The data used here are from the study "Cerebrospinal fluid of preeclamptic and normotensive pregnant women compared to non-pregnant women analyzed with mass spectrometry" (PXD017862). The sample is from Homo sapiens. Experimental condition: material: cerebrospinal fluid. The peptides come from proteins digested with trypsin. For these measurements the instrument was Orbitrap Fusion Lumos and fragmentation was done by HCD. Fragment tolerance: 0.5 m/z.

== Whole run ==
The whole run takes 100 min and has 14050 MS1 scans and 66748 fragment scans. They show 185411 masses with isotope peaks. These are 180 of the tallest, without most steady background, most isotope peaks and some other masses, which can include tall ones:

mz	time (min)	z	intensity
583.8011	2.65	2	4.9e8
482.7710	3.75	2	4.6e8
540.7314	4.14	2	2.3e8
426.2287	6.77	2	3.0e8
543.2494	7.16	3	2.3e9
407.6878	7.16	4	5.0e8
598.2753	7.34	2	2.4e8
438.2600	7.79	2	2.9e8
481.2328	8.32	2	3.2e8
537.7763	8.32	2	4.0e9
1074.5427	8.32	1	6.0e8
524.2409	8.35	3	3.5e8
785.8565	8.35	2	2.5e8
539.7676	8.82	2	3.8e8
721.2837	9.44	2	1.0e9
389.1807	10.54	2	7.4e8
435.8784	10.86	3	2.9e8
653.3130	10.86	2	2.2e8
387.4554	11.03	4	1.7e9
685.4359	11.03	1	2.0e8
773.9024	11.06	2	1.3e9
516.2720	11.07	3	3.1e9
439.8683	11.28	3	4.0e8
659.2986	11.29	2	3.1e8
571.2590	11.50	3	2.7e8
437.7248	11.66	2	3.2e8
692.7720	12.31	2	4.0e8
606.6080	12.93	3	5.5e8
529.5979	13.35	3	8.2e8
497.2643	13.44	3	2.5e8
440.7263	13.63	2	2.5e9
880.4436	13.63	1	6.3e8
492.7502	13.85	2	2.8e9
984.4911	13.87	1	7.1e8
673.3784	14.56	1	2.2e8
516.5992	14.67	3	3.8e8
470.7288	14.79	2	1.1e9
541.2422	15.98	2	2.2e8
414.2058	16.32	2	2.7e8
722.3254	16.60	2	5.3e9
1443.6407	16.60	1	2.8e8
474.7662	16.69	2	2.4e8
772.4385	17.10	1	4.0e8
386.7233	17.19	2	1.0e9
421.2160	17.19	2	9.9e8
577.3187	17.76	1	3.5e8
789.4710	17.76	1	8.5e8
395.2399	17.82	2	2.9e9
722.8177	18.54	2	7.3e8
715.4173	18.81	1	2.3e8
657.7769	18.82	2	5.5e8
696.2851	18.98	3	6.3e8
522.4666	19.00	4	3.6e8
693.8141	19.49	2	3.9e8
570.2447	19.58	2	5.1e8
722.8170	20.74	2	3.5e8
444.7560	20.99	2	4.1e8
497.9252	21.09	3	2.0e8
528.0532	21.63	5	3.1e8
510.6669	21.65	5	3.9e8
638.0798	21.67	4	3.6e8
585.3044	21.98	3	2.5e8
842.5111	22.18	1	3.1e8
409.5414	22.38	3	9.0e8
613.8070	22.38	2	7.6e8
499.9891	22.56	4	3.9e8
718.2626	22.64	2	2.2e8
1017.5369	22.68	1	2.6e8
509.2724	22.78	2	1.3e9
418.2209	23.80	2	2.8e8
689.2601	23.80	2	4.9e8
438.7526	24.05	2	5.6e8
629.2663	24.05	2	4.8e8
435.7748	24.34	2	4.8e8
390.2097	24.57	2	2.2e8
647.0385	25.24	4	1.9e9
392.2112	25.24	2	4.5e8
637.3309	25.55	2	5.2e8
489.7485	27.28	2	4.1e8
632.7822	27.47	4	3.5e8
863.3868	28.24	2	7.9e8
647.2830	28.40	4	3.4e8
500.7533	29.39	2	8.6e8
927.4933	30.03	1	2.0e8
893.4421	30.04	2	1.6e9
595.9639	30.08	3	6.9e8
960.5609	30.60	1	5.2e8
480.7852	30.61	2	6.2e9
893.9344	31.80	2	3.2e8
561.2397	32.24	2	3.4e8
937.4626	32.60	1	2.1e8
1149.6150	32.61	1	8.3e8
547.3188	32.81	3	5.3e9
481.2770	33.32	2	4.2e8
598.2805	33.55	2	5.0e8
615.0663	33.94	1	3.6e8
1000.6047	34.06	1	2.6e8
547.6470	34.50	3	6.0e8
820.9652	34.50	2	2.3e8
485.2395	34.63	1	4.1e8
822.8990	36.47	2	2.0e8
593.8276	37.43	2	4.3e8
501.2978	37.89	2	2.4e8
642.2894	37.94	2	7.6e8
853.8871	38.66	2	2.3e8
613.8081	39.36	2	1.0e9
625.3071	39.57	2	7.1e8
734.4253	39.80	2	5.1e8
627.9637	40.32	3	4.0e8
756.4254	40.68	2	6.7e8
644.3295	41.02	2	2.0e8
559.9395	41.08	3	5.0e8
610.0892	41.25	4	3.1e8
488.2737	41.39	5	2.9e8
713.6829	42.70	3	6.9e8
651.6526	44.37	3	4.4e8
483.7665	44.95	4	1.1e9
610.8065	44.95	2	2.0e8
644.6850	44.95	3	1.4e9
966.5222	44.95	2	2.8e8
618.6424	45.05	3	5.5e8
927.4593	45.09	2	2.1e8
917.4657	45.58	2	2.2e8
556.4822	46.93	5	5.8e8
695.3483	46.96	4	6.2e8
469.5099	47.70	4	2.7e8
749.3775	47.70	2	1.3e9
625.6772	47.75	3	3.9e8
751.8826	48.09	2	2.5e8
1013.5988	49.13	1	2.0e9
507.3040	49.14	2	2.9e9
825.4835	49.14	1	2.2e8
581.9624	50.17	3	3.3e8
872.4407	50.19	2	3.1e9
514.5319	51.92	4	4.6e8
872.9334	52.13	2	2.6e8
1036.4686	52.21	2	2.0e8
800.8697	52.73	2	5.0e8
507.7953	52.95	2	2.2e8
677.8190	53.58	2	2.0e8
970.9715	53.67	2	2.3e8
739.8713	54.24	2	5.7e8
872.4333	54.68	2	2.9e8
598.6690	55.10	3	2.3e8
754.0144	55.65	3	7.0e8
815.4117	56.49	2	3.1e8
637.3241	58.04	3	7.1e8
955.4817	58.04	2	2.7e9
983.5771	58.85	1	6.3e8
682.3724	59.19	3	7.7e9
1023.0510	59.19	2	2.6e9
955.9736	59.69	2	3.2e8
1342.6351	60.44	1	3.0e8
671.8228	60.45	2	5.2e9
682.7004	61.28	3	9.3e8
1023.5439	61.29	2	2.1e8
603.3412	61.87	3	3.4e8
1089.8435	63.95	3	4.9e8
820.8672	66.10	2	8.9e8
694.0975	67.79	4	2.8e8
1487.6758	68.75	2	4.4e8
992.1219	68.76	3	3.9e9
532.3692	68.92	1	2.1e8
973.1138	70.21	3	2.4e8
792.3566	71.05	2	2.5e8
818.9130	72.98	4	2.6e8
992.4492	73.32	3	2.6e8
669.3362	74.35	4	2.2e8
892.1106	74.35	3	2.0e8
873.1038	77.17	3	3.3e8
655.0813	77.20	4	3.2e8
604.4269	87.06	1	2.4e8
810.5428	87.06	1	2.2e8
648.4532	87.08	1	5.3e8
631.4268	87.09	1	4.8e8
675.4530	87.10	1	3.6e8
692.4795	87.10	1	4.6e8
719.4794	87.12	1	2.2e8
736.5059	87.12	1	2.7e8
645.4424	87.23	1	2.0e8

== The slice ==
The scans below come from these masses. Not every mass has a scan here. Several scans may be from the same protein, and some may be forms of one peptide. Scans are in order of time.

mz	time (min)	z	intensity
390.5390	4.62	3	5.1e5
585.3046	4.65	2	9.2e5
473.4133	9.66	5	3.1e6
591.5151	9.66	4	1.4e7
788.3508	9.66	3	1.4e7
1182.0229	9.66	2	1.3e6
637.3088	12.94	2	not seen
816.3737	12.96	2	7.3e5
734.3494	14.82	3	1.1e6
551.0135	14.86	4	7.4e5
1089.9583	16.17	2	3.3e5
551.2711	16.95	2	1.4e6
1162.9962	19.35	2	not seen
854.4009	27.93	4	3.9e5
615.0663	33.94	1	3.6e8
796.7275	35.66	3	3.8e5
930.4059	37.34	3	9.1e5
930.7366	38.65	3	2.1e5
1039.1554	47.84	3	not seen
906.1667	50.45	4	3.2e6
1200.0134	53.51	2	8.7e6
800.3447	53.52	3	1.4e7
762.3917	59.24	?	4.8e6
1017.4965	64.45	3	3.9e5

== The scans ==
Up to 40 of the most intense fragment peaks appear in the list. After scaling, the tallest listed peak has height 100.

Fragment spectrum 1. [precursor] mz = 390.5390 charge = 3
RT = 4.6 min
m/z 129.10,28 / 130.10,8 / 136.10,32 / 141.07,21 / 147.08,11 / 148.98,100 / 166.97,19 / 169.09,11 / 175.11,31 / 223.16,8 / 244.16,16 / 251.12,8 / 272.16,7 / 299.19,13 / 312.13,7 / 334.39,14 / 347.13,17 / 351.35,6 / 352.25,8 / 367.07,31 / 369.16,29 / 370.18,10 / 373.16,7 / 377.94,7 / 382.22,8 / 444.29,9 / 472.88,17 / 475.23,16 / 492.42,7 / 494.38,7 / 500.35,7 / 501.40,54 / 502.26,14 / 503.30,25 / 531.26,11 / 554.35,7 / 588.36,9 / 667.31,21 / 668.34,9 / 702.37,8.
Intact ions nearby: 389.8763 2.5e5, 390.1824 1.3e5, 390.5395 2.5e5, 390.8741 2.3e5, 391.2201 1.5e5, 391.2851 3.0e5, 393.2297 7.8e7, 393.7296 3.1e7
Interpretation: APGGGGANLKGDR 99%
Peak annotations: 501.40 y11^2+ | 367.07 y12^3+ | 175.11 y1 | 141.07 a2 | 472.88 y10^2+ | 347.13 y3 | 475.23 y4 | 169.09 b2 | 588.36 y5 | 444.29 y9^2+ | 702.37 y6 | 312.13 a5 | 492.42 y11-18^2+ | 272.16 y2-18

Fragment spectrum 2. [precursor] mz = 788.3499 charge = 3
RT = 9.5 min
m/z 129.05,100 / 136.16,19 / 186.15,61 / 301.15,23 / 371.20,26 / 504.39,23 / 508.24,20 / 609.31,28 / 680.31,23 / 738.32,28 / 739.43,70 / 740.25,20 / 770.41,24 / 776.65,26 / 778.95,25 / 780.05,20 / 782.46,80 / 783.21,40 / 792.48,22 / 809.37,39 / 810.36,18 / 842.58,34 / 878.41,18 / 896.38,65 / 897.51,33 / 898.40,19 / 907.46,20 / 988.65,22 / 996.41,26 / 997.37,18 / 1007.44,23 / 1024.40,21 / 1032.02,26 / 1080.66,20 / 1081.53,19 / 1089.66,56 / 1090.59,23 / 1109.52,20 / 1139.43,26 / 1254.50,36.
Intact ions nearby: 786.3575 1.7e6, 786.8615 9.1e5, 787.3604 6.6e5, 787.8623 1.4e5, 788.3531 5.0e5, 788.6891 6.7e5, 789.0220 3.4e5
Interpretation: GKDSYETSQLDDQSAETHSHK 99%
Peak annotations: 129.05 y1-18 | 782.46 parent-18^3+ | 896.38 y8 | 186.15 b2 | 1089.66 y19^2+ | 809.37 y7 | 1254.50 y11 | 842.58 y15^2+ | 897.51 y8 13C | 738.32 y6 | 609.31 y5 | 996.41 b9 | 371.20 y3 | 1139.43 y10 | 1007.44 y9-17 | 301.15 b3 | 680.31 b6 | 988.65 y17^2+ | 1024.40 y9 | 1109.52 b10 | 508.24 y4 | 1080.66 y19-18^2+ | 136.16 Imm-Y | 810.36 y7 13C | 997.37 b9 13C

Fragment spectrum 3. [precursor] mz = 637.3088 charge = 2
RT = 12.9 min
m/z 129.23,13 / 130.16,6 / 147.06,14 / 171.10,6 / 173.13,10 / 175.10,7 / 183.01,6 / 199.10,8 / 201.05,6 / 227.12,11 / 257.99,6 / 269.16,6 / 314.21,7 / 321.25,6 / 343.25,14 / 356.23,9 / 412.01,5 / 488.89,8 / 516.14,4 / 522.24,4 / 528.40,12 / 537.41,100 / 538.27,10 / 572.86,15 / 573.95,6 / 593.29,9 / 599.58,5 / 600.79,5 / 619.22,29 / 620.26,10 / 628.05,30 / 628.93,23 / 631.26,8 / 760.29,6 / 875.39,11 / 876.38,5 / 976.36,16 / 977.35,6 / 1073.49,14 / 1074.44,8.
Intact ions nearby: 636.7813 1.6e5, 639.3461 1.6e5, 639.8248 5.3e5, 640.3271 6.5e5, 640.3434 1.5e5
Interpretation: EAPTDEC(+57.02)KPVK 99%
Peak annotations: 537.41 y9^2+ | 628.05 parent-18^2+ | 976.36 y8 | 572.86 y10^2+ | 147.06 y1 | 1073.49 y9 | 343.25 y3 | 528.40 y9-18^2+ | 875.39 y7 | 173.13 a2 | 1074.44 y9 13C | 488.89 y8^2+ | 631.26 y5 | 977.35 y8 13C | 760.29 y6 | 183.01 b2-18 | 201.05 b2 | 876.38 y7 13C

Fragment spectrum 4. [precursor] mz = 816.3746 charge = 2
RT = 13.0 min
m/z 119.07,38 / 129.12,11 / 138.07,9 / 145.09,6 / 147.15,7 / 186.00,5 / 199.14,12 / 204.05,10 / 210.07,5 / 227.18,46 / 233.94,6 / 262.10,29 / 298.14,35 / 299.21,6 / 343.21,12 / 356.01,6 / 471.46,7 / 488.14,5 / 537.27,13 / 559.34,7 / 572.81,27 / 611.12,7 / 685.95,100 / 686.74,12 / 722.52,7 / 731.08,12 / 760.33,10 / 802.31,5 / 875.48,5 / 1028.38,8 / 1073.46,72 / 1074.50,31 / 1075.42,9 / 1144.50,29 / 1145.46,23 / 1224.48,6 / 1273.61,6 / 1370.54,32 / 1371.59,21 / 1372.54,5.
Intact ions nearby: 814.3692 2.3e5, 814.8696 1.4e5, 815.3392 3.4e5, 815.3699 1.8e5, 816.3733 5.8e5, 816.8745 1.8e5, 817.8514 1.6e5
Against scan 3, the neutral mass is about 358.13 Da heavier. Recurring here: that scan's y1, y3, y6, y7, y9, y9^2+ and y10^2+. Shifted by that mass: that scan's b2 to 559.34 (b5 here).
Interpretation: TC(+57.02)PEAPTDEC(+57.02)KPVK 99%
Peak annotations: 685.95 y12^2+ | 1073.46 y9 | 1370.54 y12 | 1074.50 y9 13C | 1144.50 y10 | 262.10 b2 | 572.81 y10^2+ | 1145.46 y10 13C | 1371.59 y12 13C | 537.27 y9^2+ | 343.21 y3 | 129.12 y1-18 | 760.33 y6 | 471.46 y4 | 559.34 b5 | 147.15 y1 | 233.94 a2 | 1273.61 y11 | 875.48 y7 | 488.14 b4

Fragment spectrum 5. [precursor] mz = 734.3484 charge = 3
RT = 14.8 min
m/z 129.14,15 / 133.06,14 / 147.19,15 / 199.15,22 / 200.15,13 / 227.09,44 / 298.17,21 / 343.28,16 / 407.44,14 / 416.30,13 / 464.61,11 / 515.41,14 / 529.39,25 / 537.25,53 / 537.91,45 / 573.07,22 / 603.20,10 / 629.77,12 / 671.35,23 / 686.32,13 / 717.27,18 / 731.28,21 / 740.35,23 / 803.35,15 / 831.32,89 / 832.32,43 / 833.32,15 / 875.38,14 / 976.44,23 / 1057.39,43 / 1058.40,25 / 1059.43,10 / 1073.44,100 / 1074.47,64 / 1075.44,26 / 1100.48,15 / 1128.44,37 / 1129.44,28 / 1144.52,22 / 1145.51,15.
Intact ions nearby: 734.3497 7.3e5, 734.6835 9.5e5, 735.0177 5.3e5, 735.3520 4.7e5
Compared with scan 4, this peptide measures about 569.29 Da heavier. The peaks in common include that scan's y1, y3, y7, y9, y9^2+, y10, y10^2+ and y12^2+. Shifted by that mass: scan 4's b2 to 831.32 (b7 here), b4 to 1057.39 (b9 here), b5 to 1128.44 (b10 here).
Interpretation: NLREGTC(+57.02)PEAPTDEC(+57.02)KPVK 99%
Peak annotations: 1073.44 y9 | 831.32 b7 | 1074.47 y9 13C | 537.25 y9^2+ | 832.32 b7 13C | 1057.39 b9 | 1128.44 b10 | 1129.44 b10 13C | 1058.40 b9 13C | 529.39 b9^2+ | 976.44 y8 | 671.35 b6 | 1144.52 y10 | 573.07 y10^2+ | 343.28 y3 | 147.19 y1 | 129.14 y1-18 | 1145.51 y10 13C | 803.35 a7 | 875.38 y7 | 416.30 b7^2+ | 686.32 y12^2+ | 464.61 b8^2+

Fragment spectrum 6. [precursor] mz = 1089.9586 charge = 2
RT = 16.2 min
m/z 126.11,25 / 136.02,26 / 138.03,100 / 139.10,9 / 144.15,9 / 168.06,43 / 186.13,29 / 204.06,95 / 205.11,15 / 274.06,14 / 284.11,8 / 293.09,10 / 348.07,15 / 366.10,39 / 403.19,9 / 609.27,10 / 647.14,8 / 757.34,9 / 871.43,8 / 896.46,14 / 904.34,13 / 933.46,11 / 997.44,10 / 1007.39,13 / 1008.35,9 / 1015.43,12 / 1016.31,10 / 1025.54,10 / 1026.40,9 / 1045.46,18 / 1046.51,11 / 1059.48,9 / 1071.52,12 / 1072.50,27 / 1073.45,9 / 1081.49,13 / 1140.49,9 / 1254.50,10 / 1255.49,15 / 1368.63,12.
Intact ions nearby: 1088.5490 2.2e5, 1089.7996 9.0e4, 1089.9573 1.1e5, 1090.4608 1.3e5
Interpretation: DSYETSQLDDQ(+0.98)SAETHSHK 90%
Peak annotations: 366.10 b3 | 136.02 Imm-Y | 1255.49 y11 | 348.07 b3-18 | 896.46 y8 | 1007.39 y9-18 | 1368.63 y12 | 1025.54 y9 | 609.27 y5 | 1008.35 y9-18 13C | 1140.49 y10 | 284.11 y2

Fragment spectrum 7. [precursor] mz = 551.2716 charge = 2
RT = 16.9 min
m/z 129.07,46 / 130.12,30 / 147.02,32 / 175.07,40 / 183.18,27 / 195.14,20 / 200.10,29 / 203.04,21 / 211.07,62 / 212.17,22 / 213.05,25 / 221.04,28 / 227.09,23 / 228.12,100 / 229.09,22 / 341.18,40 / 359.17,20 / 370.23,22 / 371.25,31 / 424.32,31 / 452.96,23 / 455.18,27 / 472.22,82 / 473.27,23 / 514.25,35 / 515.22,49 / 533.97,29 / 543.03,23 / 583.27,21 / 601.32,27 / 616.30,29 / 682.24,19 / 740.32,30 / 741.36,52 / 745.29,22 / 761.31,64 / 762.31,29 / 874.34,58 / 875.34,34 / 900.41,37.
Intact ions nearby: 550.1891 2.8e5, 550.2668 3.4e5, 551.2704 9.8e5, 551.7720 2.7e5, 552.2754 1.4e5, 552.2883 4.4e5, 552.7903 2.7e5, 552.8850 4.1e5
Interpretation: LNLC(+57.02)EPNNK 99%
Peak annotations: 228.12 b2 | 472.22 y4 | 761.31 y6 | 211.07 b2-17 | 874.34 y7 | 129.07 y1-18 | 341.18 b3 | 875.34 y7 13C | 147.02 y1 | 200.10 a2 | 762.31 y6 13C | 601.32 y5 | 455.18 y4-17 | 473.27 y4 13C | 583.27 y5-18

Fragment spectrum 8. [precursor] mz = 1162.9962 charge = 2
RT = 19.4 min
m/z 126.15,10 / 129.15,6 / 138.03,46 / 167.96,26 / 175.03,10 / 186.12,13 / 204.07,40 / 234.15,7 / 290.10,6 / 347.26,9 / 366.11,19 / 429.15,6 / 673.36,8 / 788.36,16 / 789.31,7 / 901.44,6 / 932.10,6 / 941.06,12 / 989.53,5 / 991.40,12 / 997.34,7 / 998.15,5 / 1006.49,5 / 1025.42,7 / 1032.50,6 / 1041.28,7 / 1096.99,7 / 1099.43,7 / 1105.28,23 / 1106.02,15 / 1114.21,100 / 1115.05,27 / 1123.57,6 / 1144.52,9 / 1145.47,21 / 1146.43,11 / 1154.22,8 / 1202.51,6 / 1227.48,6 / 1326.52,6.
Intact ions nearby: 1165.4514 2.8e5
Interpretation: KANDESNEHSDVIDS(+79.97)QELSK 90%
Peak annotations: 1114.21 parent-98^2+ | 788.36 y7-98 | 941.06 b17-98^2+ | 347.26 y3 | 673.36 y6-98 | 1154.22 parent-18^2+ | 789.31 y7-98 13C | 1025.42 b9 | 1041.28 b19-98^2+ | 234.15 y2 | 429.15 b4 | 901.44 y8-98 | 1202.51 y11-98 | 1227.48 b11 | 129.15 y1-18 | 1326.52 b12 | 1006.49 y17^2+

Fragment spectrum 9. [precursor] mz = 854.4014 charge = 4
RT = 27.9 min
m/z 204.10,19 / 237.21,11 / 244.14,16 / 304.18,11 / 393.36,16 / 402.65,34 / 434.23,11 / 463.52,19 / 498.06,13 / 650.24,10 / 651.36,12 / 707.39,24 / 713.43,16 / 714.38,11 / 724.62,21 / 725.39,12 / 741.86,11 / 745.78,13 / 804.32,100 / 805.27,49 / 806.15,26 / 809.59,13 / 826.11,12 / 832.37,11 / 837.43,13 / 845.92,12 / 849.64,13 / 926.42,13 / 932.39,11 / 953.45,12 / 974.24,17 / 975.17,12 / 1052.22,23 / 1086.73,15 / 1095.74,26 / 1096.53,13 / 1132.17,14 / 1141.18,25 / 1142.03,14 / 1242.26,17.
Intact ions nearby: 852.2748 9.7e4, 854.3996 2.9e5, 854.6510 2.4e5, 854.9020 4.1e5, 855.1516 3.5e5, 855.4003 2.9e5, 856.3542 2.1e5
Interpretation: AALHPSHPDPVTVTGHVTESSC(+57.02)MAQPGTDATSR 90%
Peak annotations: 804.32 y8 | 805.27 y8 13C | 402.65 y8^2+ | 1141.18 b22^2+ | 707.39 y7 | 1052.22 b21-18^2+ or b31^3+ | 1242.26 b24^2+ | 974.24 b19^2+ | 244.14 y2-18 | 393.36 b4 | 1132.17 b22-18^2+ | 926.42 b9 | 809.59 b16^2+ | 434.23 y4 | 932.39 y9 | 650.24 y6

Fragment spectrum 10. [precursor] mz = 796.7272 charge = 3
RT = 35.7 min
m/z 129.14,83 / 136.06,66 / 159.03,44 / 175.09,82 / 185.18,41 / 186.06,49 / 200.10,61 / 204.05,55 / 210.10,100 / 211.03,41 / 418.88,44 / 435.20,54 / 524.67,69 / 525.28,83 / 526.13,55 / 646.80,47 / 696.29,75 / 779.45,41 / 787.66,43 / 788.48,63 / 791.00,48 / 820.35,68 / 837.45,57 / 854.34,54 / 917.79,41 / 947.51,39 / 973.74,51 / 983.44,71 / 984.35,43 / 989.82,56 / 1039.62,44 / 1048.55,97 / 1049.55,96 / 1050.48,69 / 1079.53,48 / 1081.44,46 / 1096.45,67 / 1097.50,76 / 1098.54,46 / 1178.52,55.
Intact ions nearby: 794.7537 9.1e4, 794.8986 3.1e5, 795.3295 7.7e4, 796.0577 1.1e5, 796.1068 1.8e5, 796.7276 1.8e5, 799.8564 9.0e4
Interpretation: no confident match

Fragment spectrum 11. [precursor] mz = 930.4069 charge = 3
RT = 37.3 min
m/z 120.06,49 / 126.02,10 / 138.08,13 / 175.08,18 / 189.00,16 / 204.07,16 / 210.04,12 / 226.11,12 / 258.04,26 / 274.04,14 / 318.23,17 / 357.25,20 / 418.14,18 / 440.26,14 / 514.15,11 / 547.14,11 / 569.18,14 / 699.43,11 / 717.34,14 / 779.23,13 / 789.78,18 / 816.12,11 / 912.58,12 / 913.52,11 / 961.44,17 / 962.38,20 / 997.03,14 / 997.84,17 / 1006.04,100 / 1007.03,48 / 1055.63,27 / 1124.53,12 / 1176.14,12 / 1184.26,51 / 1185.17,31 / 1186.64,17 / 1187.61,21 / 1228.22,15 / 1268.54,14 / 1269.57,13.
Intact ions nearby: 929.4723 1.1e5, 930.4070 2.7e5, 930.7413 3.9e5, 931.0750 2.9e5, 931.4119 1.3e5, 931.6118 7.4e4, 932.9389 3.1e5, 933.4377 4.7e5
Interpretation: TSFSPC(+57.02)VPQC(+57.02)QTQGSYGSFTEQHR 90%
Peak annotations: 1006.04 y17^2+ | 1184.26 y20^2+ | 120.06 Imm-F | 1055.63 y18^2+ | 789.78 b14^2+ or y20^3+ | 175.08 y1 | 961.44 y8 | 189.00 b2 | 997.03 y17-18^2+ | 1268.54 y11 | 440.26 y3 | 569.18 y4 | 779.23 b7 | 1269.57 y11 13C | 1124.53 y9

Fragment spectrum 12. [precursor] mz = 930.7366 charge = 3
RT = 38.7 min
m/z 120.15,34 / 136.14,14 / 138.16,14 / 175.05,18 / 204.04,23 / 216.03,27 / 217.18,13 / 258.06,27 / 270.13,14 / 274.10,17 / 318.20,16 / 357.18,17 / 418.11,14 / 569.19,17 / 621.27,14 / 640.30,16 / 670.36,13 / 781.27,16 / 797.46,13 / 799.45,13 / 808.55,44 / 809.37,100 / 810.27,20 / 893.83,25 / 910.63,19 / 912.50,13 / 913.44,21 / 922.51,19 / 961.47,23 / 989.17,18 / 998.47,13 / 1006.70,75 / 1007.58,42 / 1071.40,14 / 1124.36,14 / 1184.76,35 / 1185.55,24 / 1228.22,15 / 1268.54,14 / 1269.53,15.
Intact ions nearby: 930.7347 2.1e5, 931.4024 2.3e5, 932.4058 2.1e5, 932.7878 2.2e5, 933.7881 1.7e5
Interpretation: TSFSPC(+57.02)VPQC(+57.02)QTQ(+0.98)GSYGSFTEQHR 35% or TSFSPC(+57.02)VPQC(+57.02)Q(+0.98)TQGSYGSFTEQHR 35% or TSFSPC(+57.02)VPQ(+0.98)C(+57.02)QTQGSYGSFTEQHR 15%
Too few site-determining ions to place the modification firmly.
Peak annotations under the best match: 1006.70 y17^2+ | 1184.76 y20^2+ | 120.15 Imm-F | 893.83 y15^2+ | 961.47 y8 | 175.05 y1 | 569.19 y4 | 781.27 b14-18^2+ | 318.20 b3-18 | 1228.22 y21^2+ | 1268.54 y11 | 1124.36 y9 | 136.14 Imm-Y | 799.45 y6-18 | 670.36 y5

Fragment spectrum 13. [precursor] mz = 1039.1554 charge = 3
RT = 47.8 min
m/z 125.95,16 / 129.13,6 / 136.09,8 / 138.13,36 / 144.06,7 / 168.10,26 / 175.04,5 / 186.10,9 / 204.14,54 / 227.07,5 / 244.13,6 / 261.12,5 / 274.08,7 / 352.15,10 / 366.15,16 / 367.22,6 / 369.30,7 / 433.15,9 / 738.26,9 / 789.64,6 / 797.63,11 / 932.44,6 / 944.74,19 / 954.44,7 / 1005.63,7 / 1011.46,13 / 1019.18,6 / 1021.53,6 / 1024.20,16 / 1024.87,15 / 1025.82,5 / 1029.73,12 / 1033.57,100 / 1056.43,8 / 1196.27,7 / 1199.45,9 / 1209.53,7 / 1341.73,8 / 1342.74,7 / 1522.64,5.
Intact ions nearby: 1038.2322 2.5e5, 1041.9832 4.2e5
Interpretation: RFEPC(+57.02)SSSYLPLRPSEGFPN(+0.98)YC(+57.02)TPPR 45% or RFEPC(+57.02)SSSYLPLRPSEGFPNYC(+57.02)TPPR via the M+1 peak 10%
The extra dalton could be deamidation or an isotope peak.
Peak annotations under the best match: 1033.57 parent-18^3+ | 944.74 y16^2+ or b16-18^2+ | 797.63 b13^2+ | 352.15 y3-17 | 1199.45 a10 | 433.15 b3 | 136.09 Imm-Y | 1056.43 b18^2+ | 369.30 y3 | 954.44 b16^2+ | 1005.63 y8 | 129.13 a1 | 1522.64 y13 | 175.04 y1

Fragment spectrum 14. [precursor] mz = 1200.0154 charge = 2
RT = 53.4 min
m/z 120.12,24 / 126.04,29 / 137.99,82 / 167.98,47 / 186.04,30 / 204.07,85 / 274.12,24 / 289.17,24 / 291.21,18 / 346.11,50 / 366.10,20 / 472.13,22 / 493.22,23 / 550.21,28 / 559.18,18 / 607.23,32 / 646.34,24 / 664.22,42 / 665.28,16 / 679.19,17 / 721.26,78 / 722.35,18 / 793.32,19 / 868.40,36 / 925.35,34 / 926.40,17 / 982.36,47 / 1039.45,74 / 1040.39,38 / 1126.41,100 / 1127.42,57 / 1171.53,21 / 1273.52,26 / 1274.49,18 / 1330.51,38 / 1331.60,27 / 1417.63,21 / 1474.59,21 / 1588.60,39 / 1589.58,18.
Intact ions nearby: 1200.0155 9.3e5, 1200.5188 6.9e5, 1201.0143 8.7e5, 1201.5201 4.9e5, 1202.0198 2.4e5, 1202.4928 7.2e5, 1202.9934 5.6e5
Interpretation: GGGFGGGSSFGGGSGFSGGGFGGGGFGGGR 99%
Peak annotations: 1126.41 y14 or b15 | 721.26 y9 | 1039.45 y13 | 346.11 y4 | 982.36 y12 or b13 | 664.22 y8 or b9 | 1588.60 y20 | 1330.51 y16 | 1040.39 y13 13C | 868.40 y10 or b11 | 925.35 y11 or b12 | 607.23 y7 | 550.21 y6 | 1331.60 y16 13C | 1273.52 y15 | 120.12 Imm-F | 646.34 y8-18 or b9-18 | 289.17 y3 | 493.22 y5 | 472.13 b7-18 | 1474.59 y18 | 1417.63 y17 | 1171.53 y29^2+ | 793.32 b10-18 | 559.18 b8-18 | 722.35 y9 13C | 1274.49 y15 13C | 291.21 a4 | 1589.58 y20 13C

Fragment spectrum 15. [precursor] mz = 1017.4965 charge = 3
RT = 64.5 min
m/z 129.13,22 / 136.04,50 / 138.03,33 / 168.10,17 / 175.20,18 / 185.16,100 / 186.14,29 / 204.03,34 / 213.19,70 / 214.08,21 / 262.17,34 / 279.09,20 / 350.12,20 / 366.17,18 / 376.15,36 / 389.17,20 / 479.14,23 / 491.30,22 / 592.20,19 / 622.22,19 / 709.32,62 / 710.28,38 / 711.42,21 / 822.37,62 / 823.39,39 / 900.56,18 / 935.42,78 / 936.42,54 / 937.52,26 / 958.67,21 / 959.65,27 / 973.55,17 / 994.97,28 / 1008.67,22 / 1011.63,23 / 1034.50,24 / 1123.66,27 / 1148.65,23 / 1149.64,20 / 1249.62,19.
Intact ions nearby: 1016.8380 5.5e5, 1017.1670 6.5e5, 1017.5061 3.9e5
Interpretation: VLYDAEISQ(+0.98)IHQSVTDTNVILSMDNSR via the M+1 peak 50% or VLYDAEISQIHQSVTDTN(+0.98)VILSMDNSR via the M+1 peak 35%
Peak annotations under the best match: 185.16 a2 | 935.42 y8 | 213.19 b2 | 709.32 y6 | 822.37 y7 | 936.42 y8 13C | 136.04 Imm-Y | 823.39 y7 13C | 376.15 y3 or b3 | 262.17 y2 | 1123.66 y20^2+ | 1034.50 y9 | 1148.65 y10 | 491.30 b4 or y4 | 1008.67 b18^2+ | 1149.64 y10 13C | 622.22 y5 | 1249.62 y11 | 175.20 y1

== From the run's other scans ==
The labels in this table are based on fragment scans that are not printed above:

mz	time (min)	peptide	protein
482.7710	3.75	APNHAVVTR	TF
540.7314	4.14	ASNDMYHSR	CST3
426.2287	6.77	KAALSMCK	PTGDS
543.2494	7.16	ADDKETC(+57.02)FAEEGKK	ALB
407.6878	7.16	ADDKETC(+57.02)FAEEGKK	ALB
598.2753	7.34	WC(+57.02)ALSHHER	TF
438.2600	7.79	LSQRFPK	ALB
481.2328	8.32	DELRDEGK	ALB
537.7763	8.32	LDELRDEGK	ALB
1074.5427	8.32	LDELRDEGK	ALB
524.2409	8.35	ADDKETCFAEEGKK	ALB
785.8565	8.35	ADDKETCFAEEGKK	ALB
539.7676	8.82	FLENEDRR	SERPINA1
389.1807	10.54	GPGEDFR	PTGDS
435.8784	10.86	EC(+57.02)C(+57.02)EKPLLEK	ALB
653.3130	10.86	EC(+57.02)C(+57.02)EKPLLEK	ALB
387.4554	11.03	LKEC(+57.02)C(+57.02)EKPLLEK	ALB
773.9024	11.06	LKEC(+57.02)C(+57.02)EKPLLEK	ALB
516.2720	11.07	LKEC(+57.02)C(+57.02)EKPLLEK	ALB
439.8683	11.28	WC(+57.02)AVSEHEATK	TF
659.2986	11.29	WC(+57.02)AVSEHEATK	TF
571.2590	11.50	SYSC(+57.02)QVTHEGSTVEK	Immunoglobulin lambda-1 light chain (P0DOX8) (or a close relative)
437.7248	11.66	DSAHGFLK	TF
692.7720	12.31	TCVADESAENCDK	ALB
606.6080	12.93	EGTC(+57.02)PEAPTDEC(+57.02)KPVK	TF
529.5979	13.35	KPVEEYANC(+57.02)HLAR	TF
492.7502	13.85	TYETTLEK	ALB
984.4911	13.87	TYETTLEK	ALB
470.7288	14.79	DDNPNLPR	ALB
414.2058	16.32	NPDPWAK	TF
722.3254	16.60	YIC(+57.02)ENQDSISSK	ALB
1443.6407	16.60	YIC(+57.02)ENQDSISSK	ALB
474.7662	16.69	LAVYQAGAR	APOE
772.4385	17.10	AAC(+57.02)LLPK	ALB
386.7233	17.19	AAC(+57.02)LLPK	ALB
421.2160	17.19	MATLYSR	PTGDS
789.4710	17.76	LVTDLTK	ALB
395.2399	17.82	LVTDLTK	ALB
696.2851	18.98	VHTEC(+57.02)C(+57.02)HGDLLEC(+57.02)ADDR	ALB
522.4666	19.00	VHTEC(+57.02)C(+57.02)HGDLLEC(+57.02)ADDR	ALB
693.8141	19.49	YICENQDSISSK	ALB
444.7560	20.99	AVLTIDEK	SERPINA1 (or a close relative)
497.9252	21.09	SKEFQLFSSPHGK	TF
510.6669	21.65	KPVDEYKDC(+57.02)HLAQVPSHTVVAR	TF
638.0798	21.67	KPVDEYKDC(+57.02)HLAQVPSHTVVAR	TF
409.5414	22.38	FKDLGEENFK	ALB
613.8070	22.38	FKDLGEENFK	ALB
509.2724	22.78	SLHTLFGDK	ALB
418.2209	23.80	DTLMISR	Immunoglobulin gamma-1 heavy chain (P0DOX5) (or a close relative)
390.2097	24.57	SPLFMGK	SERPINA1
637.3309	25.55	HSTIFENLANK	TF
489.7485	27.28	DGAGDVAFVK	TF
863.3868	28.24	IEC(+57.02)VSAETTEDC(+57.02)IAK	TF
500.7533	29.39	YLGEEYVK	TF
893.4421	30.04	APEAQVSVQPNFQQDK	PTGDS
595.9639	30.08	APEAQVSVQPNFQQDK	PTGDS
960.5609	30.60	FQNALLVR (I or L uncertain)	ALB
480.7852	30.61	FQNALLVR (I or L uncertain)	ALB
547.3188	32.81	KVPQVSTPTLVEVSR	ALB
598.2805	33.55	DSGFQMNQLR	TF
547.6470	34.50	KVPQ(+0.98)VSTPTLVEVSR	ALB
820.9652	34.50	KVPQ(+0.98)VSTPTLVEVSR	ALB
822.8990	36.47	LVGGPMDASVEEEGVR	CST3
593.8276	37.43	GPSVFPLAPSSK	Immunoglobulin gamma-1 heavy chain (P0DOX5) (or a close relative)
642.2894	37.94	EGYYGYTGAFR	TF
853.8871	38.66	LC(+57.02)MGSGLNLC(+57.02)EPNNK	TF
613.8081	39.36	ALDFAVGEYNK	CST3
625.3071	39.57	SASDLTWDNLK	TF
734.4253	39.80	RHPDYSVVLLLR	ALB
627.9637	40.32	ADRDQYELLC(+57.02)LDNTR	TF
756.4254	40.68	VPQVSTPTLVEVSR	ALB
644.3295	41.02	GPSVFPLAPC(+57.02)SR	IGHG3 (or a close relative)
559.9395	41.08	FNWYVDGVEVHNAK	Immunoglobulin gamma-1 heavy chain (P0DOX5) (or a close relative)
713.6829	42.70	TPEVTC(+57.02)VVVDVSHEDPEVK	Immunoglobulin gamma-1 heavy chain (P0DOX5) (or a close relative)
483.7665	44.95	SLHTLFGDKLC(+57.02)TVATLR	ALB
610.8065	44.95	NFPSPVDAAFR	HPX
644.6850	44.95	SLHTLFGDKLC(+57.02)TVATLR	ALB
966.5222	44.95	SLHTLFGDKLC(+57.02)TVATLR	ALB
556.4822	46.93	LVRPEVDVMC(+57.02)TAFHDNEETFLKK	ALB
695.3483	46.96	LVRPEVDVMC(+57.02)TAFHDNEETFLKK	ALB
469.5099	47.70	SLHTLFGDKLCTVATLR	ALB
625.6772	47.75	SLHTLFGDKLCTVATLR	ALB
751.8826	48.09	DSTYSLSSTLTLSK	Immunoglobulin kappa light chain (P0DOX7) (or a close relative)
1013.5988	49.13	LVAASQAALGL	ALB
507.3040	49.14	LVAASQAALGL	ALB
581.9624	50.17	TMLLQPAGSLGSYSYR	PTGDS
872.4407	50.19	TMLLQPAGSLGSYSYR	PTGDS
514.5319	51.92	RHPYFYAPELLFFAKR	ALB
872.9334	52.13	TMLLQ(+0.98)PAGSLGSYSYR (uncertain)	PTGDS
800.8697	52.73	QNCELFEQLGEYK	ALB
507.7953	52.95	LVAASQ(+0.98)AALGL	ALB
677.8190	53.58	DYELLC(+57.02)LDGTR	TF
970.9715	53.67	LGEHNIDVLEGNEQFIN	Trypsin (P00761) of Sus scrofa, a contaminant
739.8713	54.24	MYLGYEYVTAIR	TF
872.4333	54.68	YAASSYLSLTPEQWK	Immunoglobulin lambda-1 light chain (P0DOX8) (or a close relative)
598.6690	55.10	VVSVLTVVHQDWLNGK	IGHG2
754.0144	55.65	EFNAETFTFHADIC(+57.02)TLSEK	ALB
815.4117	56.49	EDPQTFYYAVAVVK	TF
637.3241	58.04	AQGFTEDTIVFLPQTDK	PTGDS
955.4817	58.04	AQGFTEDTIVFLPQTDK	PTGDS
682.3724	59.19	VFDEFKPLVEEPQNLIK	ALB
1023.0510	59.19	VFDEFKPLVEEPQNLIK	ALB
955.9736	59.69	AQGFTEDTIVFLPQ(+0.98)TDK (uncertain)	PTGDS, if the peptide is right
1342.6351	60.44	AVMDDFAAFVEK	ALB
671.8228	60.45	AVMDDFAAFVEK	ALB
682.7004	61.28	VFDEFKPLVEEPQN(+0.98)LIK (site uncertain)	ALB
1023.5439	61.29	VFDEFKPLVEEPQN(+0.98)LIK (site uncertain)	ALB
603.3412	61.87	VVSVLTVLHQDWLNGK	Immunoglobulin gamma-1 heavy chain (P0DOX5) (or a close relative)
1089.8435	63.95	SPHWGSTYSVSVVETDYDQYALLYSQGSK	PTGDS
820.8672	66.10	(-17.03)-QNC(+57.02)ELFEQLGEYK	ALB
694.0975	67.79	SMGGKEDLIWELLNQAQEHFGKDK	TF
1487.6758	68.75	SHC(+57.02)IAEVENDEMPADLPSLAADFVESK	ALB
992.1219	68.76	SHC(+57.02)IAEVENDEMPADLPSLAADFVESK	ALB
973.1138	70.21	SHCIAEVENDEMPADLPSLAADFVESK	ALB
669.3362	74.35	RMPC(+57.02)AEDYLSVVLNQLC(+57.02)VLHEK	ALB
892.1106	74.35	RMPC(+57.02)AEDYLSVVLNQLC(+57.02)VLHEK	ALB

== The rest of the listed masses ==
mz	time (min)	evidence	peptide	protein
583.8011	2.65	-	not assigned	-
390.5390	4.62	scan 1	APGGGGANLKGDR	NPPC
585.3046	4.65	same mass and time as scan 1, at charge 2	APGGGGANLKGDR	NPPC
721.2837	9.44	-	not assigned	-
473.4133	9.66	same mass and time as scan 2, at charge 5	GKDSYETSQLDDQSAETHSHK	SPP1
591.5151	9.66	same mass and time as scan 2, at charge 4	GKDSYETSQLDDQSAETHSHK	SPP1
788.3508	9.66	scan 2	GKDSYETSQLDDQSAETHSHK	SPP1
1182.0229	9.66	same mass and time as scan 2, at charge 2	GKDSYETSQLDDQSAETHSHK	SPP1
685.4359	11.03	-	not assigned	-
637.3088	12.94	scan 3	EAPTDEC(+57.02)KPVK	TF
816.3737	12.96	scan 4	TC(+57.02)PEAPTDEC(+57.02)KPVK	TF
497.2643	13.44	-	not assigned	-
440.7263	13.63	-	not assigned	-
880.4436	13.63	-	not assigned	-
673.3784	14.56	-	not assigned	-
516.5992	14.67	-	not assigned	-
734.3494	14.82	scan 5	NLREGTC(+57.02)PEAPTDEC(+57.02)KPVK	TF
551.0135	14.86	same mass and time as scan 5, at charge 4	NLREGTC(+57.02)PEAPTDEC(+57.02)KPVK	TF
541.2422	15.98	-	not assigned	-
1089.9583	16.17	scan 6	DSYETSQLDDQ(+0.98)SAETHSHK	SPP1
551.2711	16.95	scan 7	LNLC(+57.02)EPNNK	TF
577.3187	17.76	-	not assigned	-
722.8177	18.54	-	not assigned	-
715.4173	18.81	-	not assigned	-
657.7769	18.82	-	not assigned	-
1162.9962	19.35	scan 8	KANDESNEHSDVIDS(+79.97)QELSK	SPP1
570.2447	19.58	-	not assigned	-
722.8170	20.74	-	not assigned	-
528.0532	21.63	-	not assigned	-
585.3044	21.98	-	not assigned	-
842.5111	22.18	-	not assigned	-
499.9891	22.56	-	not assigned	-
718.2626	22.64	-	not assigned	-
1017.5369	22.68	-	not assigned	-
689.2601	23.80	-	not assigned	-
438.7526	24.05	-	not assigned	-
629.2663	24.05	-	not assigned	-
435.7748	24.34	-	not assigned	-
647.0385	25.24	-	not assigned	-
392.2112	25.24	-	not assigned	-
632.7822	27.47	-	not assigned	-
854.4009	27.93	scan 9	AALHPSHPDPVTVTGHVTESSC(+57.02)MAQPGTDATSR	CNTNAP4
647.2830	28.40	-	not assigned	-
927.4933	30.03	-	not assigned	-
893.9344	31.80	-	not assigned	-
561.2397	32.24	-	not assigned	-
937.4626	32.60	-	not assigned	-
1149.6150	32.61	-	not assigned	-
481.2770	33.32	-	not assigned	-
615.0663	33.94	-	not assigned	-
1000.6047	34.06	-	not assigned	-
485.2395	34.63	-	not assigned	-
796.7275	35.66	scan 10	not assigned	-
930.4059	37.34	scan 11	TSFSPC(+57.02)VPQC(+57.02)QTQGSYGSFTEQHR	KPRP (or a close relative), a contaminant
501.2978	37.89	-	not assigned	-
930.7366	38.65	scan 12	TSFSPC(+57.02)VPQC(+57.02)QTQ(+0.98)GSYGSFTEQHR (site uncertain)	KPRP (or a close relative), a contaminant
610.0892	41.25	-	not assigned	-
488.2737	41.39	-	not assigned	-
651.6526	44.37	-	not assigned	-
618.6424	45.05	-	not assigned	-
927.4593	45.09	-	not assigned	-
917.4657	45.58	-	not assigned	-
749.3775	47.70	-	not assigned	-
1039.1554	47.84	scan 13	RFEPC(+57.02)SSSYLPLRPSEGFPN(+0.98)YC(+57.02)TPPR (only a guess)	KPRP (or a close relative), a contaminant, if the peptide is right
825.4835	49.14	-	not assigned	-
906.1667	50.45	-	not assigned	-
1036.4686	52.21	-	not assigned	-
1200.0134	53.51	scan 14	GGGFGGGSSFGGGSGFSGGGFGGGGFGGGR	KRT2 (or a close relative), a contaminant
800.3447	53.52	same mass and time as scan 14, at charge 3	GGGFGGGSSFGGGSGFSGGGFGGGGFGGGR	KRT2 (or a close relative), a contaminant
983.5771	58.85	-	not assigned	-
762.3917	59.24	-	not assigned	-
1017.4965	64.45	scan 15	VLYDAEISQ(+0.98)IHQSVTDTNVILSMDNSR via the M+1 peak (uncertain)	KRT2 (or a close relative), a contaminant
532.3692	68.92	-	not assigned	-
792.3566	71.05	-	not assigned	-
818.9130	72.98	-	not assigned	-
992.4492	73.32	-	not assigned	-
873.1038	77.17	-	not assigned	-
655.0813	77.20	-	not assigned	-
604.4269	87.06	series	likely a PEG-type polymer or detergent, in a series 44.026 Da apart in neutral mass	-
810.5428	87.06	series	likely a PEG-type polymer or detergent, in a series 44.026 Da apart in neutral mass	-
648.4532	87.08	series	likely a PEG-type polymer or detergent, in a series 44.026 Da apart in neutral mass	-
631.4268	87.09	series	likely a PEG-type polymer or detergent, in a series 44.026 Da apart in neutral mass	-
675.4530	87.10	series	likely a PEG-type polymer or detergent, in a series 44.026 Da apart in neutral mass	-
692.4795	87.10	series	likely a PEG-type polymer or detergent, in a series 44.026 Da apart in neutral mass	-
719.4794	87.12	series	likely a PEG-type polymer or detergent, in a series 44.026 Da apart in neutral mass	-
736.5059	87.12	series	likely a PEG-type polymer or detergent, in a series 44.026 Da apart in neutral mass	-
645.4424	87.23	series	likely a PEG-type polymer or detergent, in a series 44.026 Da apart in neutral mass	-

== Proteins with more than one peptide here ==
- Scans 2, 6 and 8: 3 peptides of Osteopontin (SPP1, P10451). These scans cover residues 221-241 and 249-268 of its 314 residues.
- Scans 3, 4, 5 and 7: 4 peptides of Serotransferrin (TF, P02787). These scans cover residues 344-362 and 522-530 of its 698 residues.
- Scans 14 and 15: 2 peptides of Keratin, type II cytoskeletal 2 epidermal (KRT2, P35908), a common contaminant. These scans cover residues 93-122 and 315-341 of its 639 residues.